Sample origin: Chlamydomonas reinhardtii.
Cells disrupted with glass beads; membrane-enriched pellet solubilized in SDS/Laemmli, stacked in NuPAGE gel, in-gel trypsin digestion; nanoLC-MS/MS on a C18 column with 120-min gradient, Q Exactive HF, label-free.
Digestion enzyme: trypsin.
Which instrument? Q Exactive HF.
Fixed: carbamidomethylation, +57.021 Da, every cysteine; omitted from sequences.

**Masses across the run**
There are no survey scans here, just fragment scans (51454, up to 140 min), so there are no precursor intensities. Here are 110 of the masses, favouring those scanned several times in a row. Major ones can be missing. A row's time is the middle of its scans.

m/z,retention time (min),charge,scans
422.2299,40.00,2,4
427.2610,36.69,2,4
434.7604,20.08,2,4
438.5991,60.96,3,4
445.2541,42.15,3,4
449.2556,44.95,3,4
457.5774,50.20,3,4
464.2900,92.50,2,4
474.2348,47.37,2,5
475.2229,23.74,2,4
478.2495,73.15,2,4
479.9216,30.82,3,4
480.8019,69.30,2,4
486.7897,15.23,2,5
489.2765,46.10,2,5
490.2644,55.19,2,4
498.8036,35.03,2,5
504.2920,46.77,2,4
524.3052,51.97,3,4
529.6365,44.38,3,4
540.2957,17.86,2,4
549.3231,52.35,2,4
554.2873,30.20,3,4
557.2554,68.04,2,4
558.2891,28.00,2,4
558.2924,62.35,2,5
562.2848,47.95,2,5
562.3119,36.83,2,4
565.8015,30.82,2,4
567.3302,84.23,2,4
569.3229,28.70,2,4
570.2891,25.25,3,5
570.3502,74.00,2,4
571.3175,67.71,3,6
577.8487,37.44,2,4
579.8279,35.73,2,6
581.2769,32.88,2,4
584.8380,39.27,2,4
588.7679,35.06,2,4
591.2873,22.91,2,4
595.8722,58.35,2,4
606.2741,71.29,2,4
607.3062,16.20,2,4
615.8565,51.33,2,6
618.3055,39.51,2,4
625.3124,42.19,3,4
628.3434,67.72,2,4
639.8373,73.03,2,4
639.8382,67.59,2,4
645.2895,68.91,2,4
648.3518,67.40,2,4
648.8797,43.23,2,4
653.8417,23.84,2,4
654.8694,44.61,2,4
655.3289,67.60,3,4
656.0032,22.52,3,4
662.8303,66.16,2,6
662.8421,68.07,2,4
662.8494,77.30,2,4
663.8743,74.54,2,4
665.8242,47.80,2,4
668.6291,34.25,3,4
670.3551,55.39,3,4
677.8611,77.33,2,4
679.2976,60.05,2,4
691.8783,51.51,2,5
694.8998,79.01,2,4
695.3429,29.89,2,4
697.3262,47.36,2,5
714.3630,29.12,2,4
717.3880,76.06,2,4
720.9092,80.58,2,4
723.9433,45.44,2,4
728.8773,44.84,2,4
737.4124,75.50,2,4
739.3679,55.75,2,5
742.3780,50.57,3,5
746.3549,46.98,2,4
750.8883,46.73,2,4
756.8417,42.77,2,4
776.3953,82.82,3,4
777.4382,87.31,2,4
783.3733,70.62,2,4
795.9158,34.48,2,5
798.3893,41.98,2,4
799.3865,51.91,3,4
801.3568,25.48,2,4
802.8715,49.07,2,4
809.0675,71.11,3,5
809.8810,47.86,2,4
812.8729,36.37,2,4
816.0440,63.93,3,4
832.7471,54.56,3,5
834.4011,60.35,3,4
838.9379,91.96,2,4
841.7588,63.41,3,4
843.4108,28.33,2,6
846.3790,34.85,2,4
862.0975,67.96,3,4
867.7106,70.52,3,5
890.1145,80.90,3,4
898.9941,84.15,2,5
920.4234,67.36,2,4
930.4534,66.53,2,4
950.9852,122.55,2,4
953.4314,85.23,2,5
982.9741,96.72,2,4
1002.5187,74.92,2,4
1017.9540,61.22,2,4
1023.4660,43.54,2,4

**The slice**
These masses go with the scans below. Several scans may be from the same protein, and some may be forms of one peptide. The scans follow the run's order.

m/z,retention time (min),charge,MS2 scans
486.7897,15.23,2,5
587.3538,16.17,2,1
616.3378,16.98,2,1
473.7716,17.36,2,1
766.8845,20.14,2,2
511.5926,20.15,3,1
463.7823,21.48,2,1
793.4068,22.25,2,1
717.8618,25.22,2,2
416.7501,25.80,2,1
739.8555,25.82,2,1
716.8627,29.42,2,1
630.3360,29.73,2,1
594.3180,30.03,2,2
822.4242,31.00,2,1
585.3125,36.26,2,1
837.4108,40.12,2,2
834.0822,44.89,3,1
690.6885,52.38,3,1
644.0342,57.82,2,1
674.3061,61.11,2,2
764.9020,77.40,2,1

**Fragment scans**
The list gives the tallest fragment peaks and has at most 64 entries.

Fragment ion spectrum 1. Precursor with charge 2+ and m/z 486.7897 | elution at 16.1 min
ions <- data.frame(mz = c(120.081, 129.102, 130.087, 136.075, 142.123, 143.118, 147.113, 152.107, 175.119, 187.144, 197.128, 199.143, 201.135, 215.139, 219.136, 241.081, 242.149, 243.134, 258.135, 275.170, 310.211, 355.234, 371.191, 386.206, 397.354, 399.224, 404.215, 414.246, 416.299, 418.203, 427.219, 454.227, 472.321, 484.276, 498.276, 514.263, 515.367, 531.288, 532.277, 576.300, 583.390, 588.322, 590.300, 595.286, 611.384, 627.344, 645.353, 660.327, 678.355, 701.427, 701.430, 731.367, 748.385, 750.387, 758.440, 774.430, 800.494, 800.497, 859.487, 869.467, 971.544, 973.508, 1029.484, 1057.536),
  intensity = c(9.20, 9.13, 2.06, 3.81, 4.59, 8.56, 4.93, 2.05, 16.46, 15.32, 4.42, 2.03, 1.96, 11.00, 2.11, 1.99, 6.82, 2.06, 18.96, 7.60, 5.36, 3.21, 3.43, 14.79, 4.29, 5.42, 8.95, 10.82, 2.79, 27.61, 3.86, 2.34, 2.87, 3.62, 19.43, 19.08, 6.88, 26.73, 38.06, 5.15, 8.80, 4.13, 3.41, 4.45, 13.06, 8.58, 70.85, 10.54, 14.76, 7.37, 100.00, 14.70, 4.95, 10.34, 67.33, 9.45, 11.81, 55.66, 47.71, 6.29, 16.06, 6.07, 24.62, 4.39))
First choice: LTIIQEQK (very high, 99%)
Peak assignments: 129.102 is y1-H2O, 130.087 is y1-NH3, 147.113 is y1, 187.144 is a2, 197.128 is b2-H2O, 215.139 is b2, 275.170 is y2, 310.211 is b3-H2O, 355.234 is internal IIQ, 371.191 is internal IQE, 386.206 is y3-H2O, 404.215 is y3, 484.276 is internal IIQE, 514.263 is y4-H2O, 532.277 is y4, 627.344 is y5-H2O, 645.353 is y5, 758.440 is y6, 859.487 is y7

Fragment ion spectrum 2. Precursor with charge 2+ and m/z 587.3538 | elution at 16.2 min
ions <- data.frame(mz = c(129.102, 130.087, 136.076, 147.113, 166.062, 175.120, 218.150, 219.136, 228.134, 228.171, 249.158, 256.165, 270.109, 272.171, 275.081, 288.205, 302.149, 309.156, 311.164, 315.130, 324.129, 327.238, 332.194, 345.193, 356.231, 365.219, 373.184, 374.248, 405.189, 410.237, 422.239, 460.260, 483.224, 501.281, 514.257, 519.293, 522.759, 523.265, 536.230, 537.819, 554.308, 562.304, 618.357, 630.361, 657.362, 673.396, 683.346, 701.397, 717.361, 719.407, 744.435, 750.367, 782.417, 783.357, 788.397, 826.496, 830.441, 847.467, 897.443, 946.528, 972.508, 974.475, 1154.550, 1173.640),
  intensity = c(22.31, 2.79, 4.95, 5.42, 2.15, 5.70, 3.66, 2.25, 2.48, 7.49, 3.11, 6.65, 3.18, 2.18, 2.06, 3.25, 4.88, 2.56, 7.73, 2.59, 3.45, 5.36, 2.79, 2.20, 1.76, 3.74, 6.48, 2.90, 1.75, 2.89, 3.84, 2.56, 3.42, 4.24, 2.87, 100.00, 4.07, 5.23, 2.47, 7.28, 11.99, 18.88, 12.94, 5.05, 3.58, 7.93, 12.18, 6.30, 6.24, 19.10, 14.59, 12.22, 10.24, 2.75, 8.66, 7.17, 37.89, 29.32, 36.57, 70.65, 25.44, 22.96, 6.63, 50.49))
First choice: VKVQTVPGFAK (very high, 99%)
Peak assignments: 129.102 is y1-H2O, 130.087 is y1-NH3, 147.113 is y1, 218.150 is y2, 228.134 is internal VQ, 228.171 is b2, 302.149 is internal PGF, 327.238 is b3, 356.231 is internal KVQ, 365.219 is y3, 373.184 is internal PGFA, 422.239 is y4, 519.293 is y5, 537.819 is y10^2, 618.357 is y6, 701.397 is y7-H2O, 719.407 is y7, 830.441 is y8-NH3, 847.467 is y8, 946.528 is y9

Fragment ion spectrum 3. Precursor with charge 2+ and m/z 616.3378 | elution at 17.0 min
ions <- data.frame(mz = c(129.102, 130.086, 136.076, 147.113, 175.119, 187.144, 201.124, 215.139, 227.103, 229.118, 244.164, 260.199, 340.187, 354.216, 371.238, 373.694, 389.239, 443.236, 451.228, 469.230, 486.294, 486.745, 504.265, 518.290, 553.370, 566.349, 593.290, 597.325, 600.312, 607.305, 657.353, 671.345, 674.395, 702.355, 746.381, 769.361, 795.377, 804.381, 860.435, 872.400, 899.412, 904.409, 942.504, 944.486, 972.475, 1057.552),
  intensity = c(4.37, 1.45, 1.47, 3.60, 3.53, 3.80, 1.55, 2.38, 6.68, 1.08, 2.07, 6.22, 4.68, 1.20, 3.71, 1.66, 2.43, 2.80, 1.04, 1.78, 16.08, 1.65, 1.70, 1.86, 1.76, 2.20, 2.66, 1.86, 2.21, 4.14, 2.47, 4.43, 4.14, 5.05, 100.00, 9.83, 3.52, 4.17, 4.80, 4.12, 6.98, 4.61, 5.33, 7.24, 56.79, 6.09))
First choice: TIRYPDPEIK (very high, 99%)
Peak assignments: 129.102 is y1-H2O, 130.086 is y1-NH3, 136.076 is immonium Y, 147.113 is y1, 187.144 is a2, 215.139 is b2, 227.103 is internal PE, 260.199 is y2, 340.187 is internal PEI, 354.216 is b3-NH3, 371.238 is b3, 373.694 is b6^2, 389.239 is y3, 486.294 is y4, 486.745 is b8^2, 746.381 is b6, 944.486 is a8, 972.475 is b8

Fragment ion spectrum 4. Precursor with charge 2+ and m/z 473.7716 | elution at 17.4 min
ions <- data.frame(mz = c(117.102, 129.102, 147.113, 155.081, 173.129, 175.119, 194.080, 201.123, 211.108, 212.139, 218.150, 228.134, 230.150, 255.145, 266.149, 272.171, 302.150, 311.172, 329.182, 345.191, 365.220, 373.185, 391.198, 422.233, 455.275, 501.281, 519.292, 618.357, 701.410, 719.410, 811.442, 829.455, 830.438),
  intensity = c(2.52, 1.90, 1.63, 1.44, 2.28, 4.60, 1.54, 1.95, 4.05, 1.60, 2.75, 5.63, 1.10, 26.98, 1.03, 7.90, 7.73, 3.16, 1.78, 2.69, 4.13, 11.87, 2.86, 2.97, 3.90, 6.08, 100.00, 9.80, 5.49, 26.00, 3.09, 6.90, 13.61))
Against scan 2, the neutral mass is about 227.16 Da lighter. Shared peaks include scan 2's y1, y2, y3, y5, y6 and y7.
First choice: VQTVPGFAK (very high, 99%)
Peak assignments: 129.102 is y1-H2O, 147.113 is y1, 155.081 is internal PG, 201.123 is y2-NH3, 211.108 is b2-NH3, 218.150 is y2, 228.134 is b2, 302.150 is internal PGF, 311.172 is b3-H2O, 329.182 is b3, 365.220 is y3, 373.185 is internal PGFA, 519.292 is y5, 618.357 is y6, 719.410 is y7, 829.455 is y8-H2O, 830.438 is y8-NH3

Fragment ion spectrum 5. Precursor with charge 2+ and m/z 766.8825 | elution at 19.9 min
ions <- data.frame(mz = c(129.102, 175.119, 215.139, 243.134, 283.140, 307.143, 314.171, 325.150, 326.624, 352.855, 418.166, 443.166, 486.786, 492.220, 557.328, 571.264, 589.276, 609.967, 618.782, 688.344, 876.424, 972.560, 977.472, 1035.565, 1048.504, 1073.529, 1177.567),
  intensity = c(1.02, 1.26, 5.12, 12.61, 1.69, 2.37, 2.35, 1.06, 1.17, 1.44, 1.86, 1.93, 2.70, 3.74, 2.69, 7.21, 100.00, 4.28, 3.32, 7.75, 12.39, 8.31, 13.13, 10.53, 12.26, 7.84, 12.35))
First choice: IELEATSTVPGQCK (very high, 99%)
Peak assignments: 129.102 is y1-H2O, 215.139 is a2, 243.134 is b2, 283.140 is internal PGQ, 307.143 is y2, 314.171 is internal LEA, 492.220 is y4, 589.276 is y5, 688.344 is y6, 876.424 is y8, 977.472 is y9, 1048.504 is y10

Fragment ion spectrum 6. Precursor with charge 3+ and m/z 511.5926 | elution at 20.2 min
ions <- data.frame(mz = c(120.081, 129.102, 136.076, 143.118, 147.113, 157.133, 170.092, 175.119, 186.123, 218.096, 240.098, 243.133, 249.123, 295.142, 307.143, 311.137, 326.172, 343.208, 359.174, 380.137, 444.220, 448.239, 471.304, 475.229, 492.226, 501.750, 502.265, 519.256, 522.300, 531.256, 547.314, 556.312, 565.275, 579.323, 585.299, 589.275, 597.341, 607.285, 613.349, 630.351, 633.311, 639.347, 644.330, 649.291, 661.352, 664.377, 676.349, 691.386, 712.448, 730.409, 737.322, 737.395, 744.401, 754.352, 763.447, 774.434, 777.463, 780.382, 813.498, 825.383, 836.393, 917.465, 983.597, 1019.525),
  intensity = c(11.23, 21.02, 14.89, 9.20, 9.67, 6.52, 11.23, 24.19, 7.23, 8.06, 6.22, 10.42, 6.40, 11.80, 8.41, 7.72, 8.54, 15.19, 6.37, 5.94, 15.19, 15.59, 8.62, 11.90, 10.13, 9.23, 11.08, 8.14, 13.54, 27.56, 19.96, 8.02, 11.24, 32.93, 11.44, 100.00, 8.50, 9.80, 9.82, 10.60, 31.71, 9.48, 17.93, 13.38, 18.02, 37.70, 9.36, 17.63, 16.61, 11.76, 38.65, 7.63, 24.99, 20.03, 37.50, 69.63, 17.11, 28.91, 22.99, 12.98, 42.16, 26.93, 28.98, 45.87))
The same neutral mass as scan 5, in a different charge state and at about the same time. Shared peaks include scan 5's b2, y2, y4 and y5.
First choice: IELEATSTVPGQCK (high, 90%)
Peak assignments: 129.102 is y1-H2O, 147.113 is y1, 243.133 is b2, 295.142 is y5^2, 307.143 is y2, 492.226 is y4, 589.275 is y5
Likely interfering peptide: GIVYGKPVNQGITQLKPAR/4 at m/z 510.55, with 175.119 is y1, 343.208 is y3, 471.304 is y4, 712.448 is y6, 813.498 is y7, 983.597 is y9

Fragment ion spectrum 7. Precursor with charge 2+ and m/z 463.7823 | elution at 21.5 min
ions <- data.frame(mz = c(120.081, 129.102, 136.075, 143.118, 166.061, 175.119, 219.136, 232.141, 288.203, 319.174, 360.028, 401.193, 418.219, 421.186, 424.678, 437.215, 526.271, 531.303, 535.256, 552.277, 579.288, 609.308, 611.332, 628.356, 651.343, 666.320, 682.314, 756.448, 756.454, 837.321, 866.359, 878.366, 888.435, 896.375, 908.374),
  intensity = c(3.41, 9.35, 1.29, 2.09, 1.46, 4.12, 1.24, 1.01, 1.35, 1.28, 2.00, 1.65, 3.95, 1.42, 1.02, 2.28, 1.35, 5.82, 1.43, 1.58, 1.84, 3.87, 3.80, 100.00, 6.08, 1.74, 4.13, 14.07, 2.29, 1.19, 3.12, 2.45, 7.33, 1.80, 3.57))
First choice: GIKPLWGR (very high, 99%)
Peak assignments: 143.118 is a2, 175.119 is y1, 232.141 is y2, 401.193 is y3-NH3, 418.219 is y3, 531.303 is y4, 611.332 is y5-NH3, 628.356 is y5, 756.454 is y6

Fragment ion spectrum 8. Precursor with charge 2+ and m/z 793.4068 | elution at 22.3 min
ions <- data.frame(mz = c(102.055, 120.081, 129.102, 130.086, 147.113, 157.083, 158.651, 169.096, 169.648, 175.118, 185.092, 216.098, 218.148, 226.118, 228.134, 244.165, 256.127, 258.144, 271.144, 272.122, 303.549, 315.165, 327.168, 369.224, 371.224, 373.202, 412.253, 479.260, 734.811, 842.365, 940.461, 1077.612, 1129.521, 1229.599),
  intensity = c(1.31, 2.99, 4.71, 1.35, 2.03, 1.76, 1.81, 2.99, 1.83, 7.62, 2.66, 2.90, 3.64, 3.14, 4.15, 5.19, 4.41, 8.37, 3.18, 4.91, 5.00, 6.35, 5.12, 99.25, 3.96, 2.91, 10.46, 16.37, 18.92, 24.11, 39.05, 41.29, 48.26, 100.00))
First choice: GTVVTTSEVEVDPPR (high, 90%)
Peak assignments: 102.055 is immonium E, 175.118 is y1, 258.144 is b3, 369.224 is y3, 1229.599 is y11

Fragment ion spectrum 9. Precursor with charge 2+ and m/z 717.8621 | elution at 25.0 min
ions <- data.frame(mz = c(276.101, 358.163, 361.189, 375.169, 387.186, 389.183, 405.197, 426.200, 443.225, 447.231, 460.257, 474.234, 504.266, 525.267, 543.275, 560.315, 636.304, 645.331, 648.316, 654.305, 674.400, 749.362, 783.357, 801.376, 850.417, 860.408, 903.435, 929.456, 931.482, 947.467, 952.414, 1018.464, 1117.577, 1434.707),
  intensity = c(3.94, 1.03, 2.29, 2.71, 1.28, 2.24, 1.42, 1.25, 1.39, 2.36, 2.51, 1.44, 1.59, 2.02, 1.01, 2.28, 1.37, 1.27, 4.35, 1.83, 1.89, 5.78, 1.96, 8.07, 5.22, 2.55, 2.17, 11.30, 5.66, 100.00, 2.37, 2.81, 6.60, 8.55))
First choice: VSMGLPTTGSVEEK (very high, 99%)
Peak assignments: 276.101 is internal SMG, 375.169 is b4, 387.186 is y3-H2O, 389.183 is internal SMGL, 405.197 is y3, 474.234 is y9^2, 504.266 is y4, 543.275 is internal PTTGSV, 648.316 is y6, 749.362 is y7, 850.417 is y8, 929.456 is y9-H2O, 947.467 is y9, 1117.577 is y11, 1434.707 is precursor
Likely interfering peptide: LDEM(+15.99)EELLTGNR/2 at m/z 718.34, with 358.163 is b3, 447.231 is y4, 560.315 is y5, 931.482 is y8

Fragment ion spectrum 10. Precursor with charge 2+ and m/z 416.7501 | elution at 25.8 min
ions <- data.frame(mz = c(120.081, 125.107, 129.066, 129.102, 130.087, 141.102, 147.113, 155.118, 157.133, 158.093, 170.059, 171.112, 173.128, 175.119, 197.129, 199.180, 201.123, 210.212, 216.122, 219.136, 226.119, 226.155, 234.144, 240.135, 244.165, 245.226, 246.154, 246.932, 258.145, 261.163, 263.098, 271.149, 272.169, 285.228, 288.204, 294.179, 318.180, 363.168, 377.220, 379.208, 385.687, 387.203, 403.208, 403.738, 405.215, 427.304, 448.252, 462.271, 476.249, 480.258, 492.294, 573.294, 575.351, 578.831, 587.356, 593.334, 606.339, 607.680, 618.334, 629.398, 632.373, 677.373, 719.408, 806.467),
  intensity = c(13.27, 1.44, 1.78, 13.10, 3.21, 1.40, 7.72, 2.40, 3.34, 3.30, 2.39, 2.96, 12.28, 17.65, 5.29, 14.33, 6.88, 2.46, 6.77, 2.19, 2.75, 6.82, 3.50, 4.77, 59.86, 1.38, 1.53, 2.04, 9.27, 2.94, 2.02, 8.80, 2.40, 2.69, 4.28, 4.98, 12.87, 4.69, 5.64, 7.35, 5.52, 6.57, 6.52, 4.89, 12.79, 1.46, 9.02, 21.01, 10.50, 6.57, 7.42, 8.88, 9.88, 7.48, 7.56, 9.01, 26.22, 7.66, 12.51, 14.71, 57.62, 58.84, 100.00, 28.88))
First choice: LSGIFAPK (very high, 99%)
Peak assignments: 120.081 is immonium F, 129.102 is y1-H2O, 130.087 is y1-NH3, 147.113 is y1, 171.112 is internal GI, 173.128 is a2, 201.123 is b2, 226.155 is y2-H2O, 240.135 is b3-H2O, 244.165 is y2, 258.145 is b3, 318.180 is internal GIF, 405.215 is internal SGIF, 462.271 is y4, 575.351 is y5, 632.373 is y6, 719.408 is y7

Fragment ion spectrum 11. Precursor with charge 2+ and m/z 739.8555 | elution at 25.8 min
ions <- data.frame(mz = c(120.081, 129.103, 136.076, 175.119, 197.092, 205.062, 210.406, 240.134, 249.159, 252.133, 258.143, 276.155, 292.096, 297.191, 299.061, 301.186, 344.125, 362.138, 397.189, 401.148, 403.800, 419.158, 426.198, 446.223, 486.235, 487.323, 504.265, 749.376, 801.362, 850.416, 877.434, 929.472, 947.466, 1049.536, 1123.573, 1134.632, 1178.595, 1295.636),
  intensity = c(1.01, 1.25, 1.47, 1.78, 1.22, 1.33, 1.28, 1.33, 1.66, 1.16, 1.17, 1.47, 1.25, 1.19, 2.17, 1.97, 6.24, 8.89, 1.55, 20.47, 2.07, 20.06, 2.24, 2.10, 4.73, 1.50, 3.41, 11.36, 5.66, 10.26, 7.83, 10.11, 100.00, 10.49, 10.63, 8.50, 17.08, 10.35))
Compared with scan 9, the neutral mass is about 43.99 Da heavier. Recurring here: scan 9's y4, y8 and y9. Shifted by that mass: scan 9's b4 to 419.158.
First choice: (+27.99)-VSM(+15.99)GLPTTGSVEEK (high, 90%)
Peak assignments: 129.103 is y1-H2O, 197.092 is b2-H2O, 205.062 is internal M(+15.99)G, 258.143 is y2-H2O, 276.155 is y2, 292.096 is internal SM(+15.99)G, 344.125 is b3-H2O, 362.138 is b3, 401.148 is b4-H2O, 419.158 is b4, 504.265 is y4, 850.416 is y8, 947.466 is y9

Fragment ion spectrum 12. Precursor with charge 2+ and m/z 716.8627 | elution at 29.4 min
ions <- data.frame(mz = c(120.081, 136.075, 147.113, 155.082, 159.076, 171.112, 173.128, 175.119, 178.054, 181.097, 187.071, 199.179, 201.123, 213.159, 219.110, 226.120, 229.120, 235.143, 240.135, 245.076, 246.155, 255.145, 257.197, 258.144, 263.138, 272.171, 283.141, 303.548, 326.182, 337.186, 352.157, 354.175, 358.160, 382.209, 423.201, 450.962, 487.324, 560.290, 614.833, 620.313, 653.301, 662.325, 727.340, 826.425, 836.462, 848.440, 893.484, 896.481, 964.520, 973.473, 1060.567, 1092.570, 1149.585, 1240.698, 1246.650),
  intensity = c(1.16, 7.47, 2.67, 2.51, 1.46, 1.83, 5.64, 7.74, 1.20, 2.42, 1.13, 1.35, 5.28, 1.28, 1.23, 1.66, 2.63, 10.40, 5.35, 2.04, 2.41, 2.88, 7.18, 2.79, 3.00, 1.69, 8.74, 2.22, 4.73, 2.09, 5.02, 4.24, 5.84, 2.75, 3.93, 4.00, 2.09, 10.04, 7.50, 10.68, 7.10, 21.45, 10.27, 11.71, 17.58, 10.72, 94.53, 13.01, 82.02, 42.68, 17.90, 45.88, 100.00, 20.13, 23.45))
First choice: DAPGGAAGSYNALIR (very high, 99%)
Peak assignments: 136.075 is immonium Y, 155.082 is internal PG, 159.076 is a2, 175.119 is y1, 187.071 is b2, 226.120 is internal APG, 283.141 is internal APGG, 354.175 is internal PGGAA, 614.833 is y13-H2O^2, 836.462 is y7, 893.484 is y8, 964.520 is y9, 1092.570 is y11, 1149.585 is y12, 1246.650 is y13

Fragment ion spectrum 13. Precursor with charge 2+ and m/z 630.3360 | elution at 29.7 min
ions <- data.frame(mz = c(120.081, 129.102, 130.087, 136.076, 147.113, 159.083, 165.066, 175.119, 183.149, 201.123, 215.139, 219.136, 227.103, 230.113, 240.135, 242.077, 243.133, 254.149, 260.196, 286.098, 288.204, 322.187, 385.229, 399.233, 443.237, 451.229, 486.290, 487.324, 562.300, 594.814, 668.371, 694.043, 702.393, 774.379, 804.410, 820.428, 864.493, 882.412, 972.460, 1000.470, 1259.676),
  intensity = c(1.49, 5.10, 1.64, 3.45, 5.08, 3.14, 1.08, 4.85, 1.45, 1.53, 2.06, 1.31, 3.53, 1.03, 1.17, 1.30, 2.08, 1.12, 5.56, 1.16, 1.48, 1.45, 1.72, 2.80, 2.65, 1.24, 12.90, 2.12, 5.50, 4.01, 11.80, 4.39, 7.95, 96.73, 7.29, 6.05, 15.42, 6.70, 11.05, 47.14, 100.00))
Compared with scan 3, the neutral mass is about 28.00 Da heavier. The peaks in common include scan 3's y1, y2 and y4. Moved by the same mass: that scan's b2 to 243.133, b3 to 399.233, b6 to 774.379, b8 to 1000.470.
First choice: (+27.99)-TIRYPDPEIK (moderate, 80%)
Peak assignments: 129.102 is y1-H2O, 130.087 is y1-NH3, 136.076 is immonium Y, 147.113 is y1, 215.139 is a2, 227.103 is internal PE, 243.133 is b2, 260.196 is y2, 399.233 is b3, 486.290 is y4, 562.300 is b4, 774.379 is b6, 1000.470 is b8

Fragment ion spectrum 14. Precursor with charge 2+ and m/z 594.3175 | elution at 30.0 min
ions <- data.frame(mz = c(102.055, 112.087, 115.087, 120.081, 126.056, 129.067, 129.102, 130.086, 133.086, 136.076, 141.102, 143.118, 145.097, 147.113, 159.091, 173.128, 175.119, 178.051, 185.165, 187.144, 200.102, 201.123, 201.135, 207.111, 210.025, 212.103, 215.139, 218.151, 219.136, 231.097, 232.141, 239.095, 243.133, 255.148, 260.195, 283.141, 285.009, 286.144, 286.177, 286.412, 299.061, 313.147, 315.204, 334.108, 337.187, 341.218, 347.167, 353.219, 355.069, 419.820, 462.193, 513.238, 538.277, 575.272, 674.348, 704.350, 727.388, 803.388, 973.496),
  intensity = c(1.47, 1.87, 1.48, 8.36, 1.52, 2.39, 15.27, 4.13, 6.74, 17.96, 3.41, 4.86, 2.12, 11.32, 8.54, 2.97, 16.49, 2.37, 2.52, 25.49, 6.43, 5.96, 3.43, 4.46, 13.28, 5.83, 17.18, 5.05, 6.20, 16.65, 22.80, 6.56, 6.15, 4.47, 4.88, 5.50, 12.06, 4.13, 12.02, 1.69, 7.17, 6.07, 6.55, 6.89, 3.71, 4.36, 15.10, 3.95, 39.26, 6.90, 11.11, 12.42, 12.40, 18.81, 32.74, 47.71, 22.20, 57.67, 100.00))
First choice: TIAVEVLDN(+0.98)GR (very high, 99%)
Peak assignments: 102.055 is immonium E, 112.087 is immonium R-NH3, 175.119 is y1, 187.144 is a2, 215.139 is b2, 232.141 is y2, 286.177 is b3, 347.167 is y3, 462.193 is y4, 575.272 is y5, 674.348 is y6, 803.388 is y7, 973.496 is y9

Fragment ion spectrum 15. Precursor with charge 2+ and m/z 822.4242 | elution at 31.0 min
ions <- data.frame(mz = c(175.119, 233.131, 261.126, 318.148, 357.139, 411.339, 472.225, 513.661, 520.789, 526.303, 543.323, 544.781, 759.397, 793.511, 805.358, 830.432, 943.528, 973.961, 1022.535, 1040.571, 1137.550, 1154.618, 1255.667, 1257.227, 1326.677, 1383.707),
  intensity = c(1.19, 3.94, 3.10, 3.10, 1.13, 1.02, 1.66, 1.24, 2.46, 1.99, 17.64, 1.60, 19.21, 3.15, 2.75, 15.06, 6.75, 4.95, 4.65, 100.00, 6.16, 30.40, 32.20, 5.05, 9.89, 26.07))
First choice: M(+15.99)IGATNPLASEPGTIR (very high, 99%)
Peak assignments: 175.119 is y1, 233.131 is a2, 261.126 is b2, 318.148 is b3, 472.225 is b5-H2O, 520.789 is y10^2, 526.303 is y5-NH3, 543.323 is y5, 759.397 is y7, 830.432 is y8, 943.528 is y9, 1040.571 is y10, 1154.618 is y11, 1255.667 is y12, 1383.707 is y14

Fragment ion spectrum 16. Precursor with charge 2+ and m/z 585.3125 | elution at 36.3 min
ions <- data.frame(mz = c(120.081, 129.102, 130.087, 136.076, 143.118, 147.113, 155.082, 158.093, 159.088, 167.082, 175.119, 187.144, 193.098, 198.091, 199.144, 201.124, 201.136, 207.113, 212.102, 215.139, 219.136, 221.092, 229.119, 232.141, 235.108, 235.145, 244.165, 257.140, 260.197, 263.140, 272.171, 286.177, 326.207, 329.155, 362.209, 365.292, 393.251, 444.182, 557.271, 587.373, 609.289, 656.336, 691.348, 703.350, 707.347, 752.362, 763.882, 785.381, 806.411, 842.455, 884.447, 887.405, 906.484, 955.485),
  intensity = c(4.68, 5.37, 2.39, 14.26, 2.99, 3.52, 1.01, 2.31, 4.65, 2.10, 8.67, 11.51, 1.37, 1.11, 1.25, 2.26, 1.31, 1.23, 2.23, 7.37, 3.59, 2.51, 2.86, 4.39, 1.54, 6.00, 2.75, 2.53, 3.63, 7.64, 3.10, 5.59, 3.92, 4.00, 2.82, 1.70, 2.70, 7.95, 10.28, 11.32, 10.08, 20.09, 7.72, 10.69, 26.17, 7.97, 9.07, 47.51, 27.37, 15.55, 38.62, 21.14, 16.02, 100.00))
Against scan 14, the neutral mass is about 18.01 Da lighter. Shared peaks include scan 14's b2, b3, y1 and y2. Moved by the same mass: scan 14's y3 to 329.155, y4 to 444.182, y5 to 557.271, y6 to 656.336, y7 to 785.381.
First choice: TIAVEVLDN(-17.03)GR (moderate, 75%)
Peak assignments: 158.093 is y1-NH3, 175.119 is y1, 187.144 is a2, 201.124 is internal VE-CO, 215.139 is b2, 229.119 is internal VE, 232.141 is y2, 286.177 is b3, 329.155 is y3, 444.182 is y4, 557.271 is y5, 656.336 is y6, 785.381 is y7, 884.447 is y8, 955.485 is y9

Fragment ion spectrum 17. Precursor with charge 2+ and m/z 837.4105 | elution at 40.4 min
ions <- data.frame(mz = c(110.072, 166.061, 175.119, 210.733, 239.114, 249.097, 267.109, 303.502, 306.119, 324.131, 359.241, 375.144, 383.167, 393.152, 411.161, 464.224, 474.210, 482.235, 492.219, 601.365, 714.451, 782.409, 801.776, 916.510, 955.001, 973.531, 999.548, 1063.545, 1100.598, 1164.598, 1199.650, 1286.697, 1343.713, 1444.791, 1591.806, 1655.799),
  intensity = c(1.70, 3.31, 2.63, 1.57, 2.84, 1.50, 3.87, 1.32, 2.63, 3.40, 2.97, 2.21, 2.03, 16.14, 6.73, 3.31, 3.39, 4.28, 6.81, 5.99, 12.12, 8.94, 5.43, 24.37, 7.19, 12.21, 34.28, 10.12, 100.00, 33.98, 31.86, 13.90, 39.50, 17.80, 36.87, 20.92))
First choice: (+27.99)-HTGSVTM(+15.99)SDIIEIAR (high, 90%)
Peak assignments: 110.072 is immonium H, 166.061 is b1, 175.119 is y1, 239.114 is a2, 249.097 is b2-H2O, 267.109 is b2, 306.119 is b3-H2O, 324.131 is b3, 359.241 is y3, 383.167 is a4, 393.152 is b4-H2O, 411.161 is b4, 492.219 is b5-H2O, 601.365 is y5, 714.451 is y6, 916.510 is y8, 999.548 is y9-CH4SO, 1063.545 is y9, 1100.598 is y10-CH4SO, 1164.598 is y10, 1286.697 is y12-CH4SO, 1343.713 is y13-CH4SO

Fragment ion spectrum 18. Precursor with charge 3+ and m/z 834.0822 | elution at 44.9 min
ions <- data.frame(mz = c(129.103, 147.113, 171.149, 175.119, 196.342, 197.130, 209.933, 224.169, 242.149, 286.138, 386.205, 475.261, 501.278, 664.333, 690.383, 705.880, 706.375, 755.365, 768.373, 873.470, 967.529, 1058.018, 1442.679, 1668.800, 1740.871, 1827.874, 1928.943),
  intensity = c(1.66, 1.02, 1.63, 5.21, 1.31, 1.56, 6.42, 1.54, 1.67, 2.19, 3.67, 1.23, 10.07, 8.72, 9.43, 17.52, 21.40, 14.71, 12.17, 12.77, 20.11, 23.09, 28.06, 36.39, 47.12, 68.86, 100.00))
First choice: LGSGAWTSGGTDSPAPARPSFPLDR (high, 90%)
Peak assignments: 175.119 is y1, 386.205 is b5, 705.880 is y13^2, 1058.018 is y20^2, 1442.679 is b16, 1740.871 is y17, 1827.874 is y18, 1928.943 is y19

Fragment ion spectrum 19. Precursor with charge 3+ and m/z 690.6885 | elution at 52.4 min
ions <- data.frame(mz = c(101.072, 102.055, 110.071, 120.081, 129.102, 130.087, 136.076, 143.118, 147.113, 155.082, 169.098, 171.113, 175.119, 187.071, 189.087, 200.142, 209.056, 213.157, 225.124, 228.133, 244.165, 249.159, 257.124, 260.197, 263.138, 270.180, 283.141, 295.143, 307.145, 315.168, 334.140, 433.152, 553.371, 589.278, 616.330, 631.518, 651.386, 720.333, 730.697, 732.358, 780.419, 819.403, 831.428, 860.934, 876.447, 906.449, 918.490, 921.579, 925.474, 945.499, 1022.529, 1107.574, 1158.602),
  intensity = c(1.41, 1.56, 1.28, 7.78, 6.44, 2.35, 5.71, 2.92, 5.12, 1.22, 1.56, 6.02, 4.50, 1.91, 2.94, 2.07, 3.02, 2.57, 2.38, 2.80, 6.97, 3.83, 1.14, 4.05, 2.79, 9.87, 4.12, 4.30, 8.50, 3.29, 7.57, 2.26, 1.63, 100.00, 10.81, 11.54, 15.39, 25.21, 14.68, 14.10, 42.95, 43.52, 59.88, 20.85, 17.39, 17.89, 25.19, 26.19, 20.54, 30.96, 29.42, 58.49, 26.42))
Against scan 6, the neutral mass is about 537.29 Da heavier. Recurring here: scan 6's y1, y2, y5 and y5^2. Moved by the same mass: scan 6's b2 to 780.419 (b7 here).
First choice: (-17.03)-QGLQKIELEATSTVPGQCK (high, 90%)
Peak assignments: 101.072 is immonium Q, 102.055 is immonium E, 129.102 is y1-H2O, 130.087 is y1-NH3, 147.113 is y1, 283.141 is internal PGQ, 295.143 is y5^2, 307.145 is y2, 589.278 is y5, 651.386 is b6, 780.419 is b7

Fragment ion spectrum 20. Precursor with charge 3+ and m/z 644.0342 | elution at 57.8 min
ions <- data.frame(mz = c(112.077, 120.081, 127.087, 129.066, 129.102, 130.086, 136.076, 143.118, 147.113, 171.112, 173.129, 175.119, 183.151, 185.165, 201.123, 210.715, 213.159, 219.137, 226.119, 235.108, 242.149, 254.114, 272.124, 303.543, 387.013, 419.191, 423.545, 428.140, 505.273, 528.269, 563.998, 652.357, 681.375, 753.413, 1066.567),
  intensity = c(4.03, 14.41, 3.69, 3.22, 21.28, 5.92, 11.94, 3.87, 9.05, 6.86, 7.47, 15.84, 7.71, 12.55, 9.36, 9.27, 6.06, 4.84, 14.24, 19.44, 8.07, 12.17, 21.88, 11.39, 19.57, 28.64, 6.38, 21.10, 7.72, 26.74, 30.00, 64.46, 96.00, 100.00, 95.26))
First choice: IVPAPSSLVAATAAGAAGLHR (high, 90%)
Peak assignments: 175.119 is y1, 185.165 is a2, 213.159 is b2, 242.149 is internal VAA, 254.114 is internal PSS-H2O, 272.124 is internal PSS, 652.357 is b7, 681.375 is y7, 1066.567 is y12

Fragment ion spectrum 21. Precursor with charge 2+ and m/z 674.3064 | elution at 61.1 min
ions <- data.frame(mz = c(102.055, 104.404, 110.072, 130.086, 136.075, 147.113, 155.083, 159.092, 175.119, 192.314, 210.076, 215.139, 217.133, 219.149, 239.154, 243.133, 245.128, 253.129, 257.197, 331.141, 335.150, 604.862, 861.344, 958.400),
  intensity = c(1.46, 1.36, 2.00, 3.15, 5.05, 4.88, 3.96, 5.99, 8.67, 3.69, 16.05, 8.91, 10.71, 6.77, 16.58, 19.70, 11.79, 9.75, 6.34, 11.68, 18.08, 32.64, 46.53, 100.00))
First choice: IEFPFTYDCR (very high, 99%)
Peak assignments: 102.055 is immonium E, 136.075 is immonium Y, 175.119 is y1, 215.139 is a2, 217.133 is internal FP-CO, 243.133 is b2, 245.128 is internal FP, 335.150 is y2, 861.344 is y6, 958.400 is y7

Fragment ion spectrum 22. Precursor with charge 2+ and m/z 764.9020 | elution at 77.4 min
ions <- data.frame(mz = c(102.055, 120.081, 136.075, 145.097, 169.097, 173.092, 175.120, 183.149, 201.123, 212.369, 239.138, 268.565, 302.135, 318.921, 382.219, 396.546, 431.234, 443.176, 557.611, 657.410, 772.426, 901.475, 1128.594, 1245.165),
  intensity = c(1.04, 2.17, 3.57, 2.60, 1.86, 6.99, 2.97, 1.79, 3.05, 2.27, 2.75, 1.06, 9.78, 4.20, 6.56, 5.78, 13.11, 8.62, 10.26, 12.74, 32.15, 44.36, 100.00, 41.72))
First choice: TAEVNLEDLLGAAGR (very high, 99%)
Peak assignments: 102.055 is immonium E, 145.097 is a2, 173.092 is b2, 175.120 is y1, 302.135 is b3, 431.234 is y5, 657.410 is y7, 772.426 is y8, 901.475 is y9, 1128.594 is y11

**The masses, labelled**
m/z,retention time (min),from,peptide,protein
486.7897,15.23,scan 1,LTIIQEQK,40S ribosomal protein S4 (A8IMP6)
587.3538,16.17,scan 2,VKVQTVPGFAK,CR057 protein (Q84X74)
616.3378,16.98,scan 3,TIRYPDPEIK,40S ribosomal protein S4 (A8IMP6)
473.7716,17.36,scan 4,VQTVPGFAK,CR057 protein (Q84X74)
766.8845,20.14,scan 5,IELEATSTVPGQCK,Pherophorin-C3 protein (Q3HTK4)
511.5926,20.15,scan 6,IELEATSTVPGQCK,Pherophorin-C3 protein (Q3HTK4)
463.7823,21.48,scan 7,GIKPLWGR,CR057 protein (Q84X74)
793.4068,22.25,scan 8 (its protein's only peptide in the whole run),GTVVTTSEVEVDPPR,Plastid lipid-associated protein/fibrillin conserved domain-containing protein (A0A2K3DYR0) (rests on one peptide)
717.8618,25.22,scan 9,VSMGLPTTGSVEEK,CR057 protein (Q84X74)
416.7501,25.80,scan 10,LSGIFAPK,40S ribosomal protein S4 (A8IMP6)
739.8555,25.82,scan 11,(+27.99)-VSM(+15.99)GLPTTGSVEEK,CR057 protein (Q84X74)
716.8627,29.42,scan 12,DAPGGAAGSYNALIR,CCAAT-binding factor domain-containing protein (A0A2K3E8I4)
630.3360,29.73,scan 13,(+27.99)-TIRYPDPEIK (uncertain),"40S ribosomal protein S4 (A8IMP6), if the peptide is right"
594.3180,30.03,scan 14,TIAVEVLDN(+0.98)GR,Pherophorin-C3 protein (Q3HTK4)
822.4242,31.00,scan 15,M(+15.99)IGATNPLASEPGTIR,Nucleoside diphosphate kinase (A0A2K3DJF1)
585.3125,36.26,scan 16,TIAVEVLDN(-17.03)GR (uncertain),"Pherophorin-C3 protein (Q3HTK4), if the peptide is right"
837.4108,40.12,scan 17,(+27.99)-HTGSVTM(+15.99)SDIIEIAR,RPL12
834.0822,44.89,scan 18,LGSGAWTSGGTDSPAPARPSFPLDR,BAT2 N-terminal domain-containing protein (A0A2K3E5P4)
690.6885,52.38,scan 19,(-17.03)-QGLQKIELEATSTVPGQCK,Pherophorin-C3 protein (Q3HTK4)
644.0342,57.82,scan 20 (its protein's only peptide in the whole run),IVPAPSSLVAATAAGAAGLHR,Uncharacterized protein (A0A2K3DHS8) (rests on one peptide)
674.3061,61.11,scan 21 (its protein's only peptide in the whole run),IEFPFTYDCR,Pherophorin domain-containing protein (A0A2K3E1Q2) (rests on one peptide)
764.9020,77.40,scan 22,TAEVNLEDLLGAAGR,CCAAT-binding factor domain-containing protein (A0A2K3E8I4)

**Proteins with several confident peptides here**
- Scans 1, 3 and 10: 3 peptides of 40S ribosomal protein S4 (CHLRE_06g308250v5, A8IMP6). These scans cover residues 23-30, 146-155 and 246-253 of its 261 residues. Scan 13 may belong here too.
- Scans 2, 4, 7, 9 and 11: 4 peptides of CR057 protein (CHLRE_03g172300v5, Q84X74). These scans cover residues 185-195, 216-223 and 336-349 of its 351 residues.
- Scans 5, 6, 14 and 19: 3 peptides of Pherophorin-C3 protein (CHLRE_06g278162v5, Q3HTK4). These scans cover residues 127-137 and 336-354 of its 443 residues. Scan 16 may belong here too.
- Scans 12 and 22: 2 peptides of CCAAT-binding factor domain-containing protein (CHLRE_01g068377v5, A0A2K3E8I4). These scans cover residues 606-635 of its 680 residues.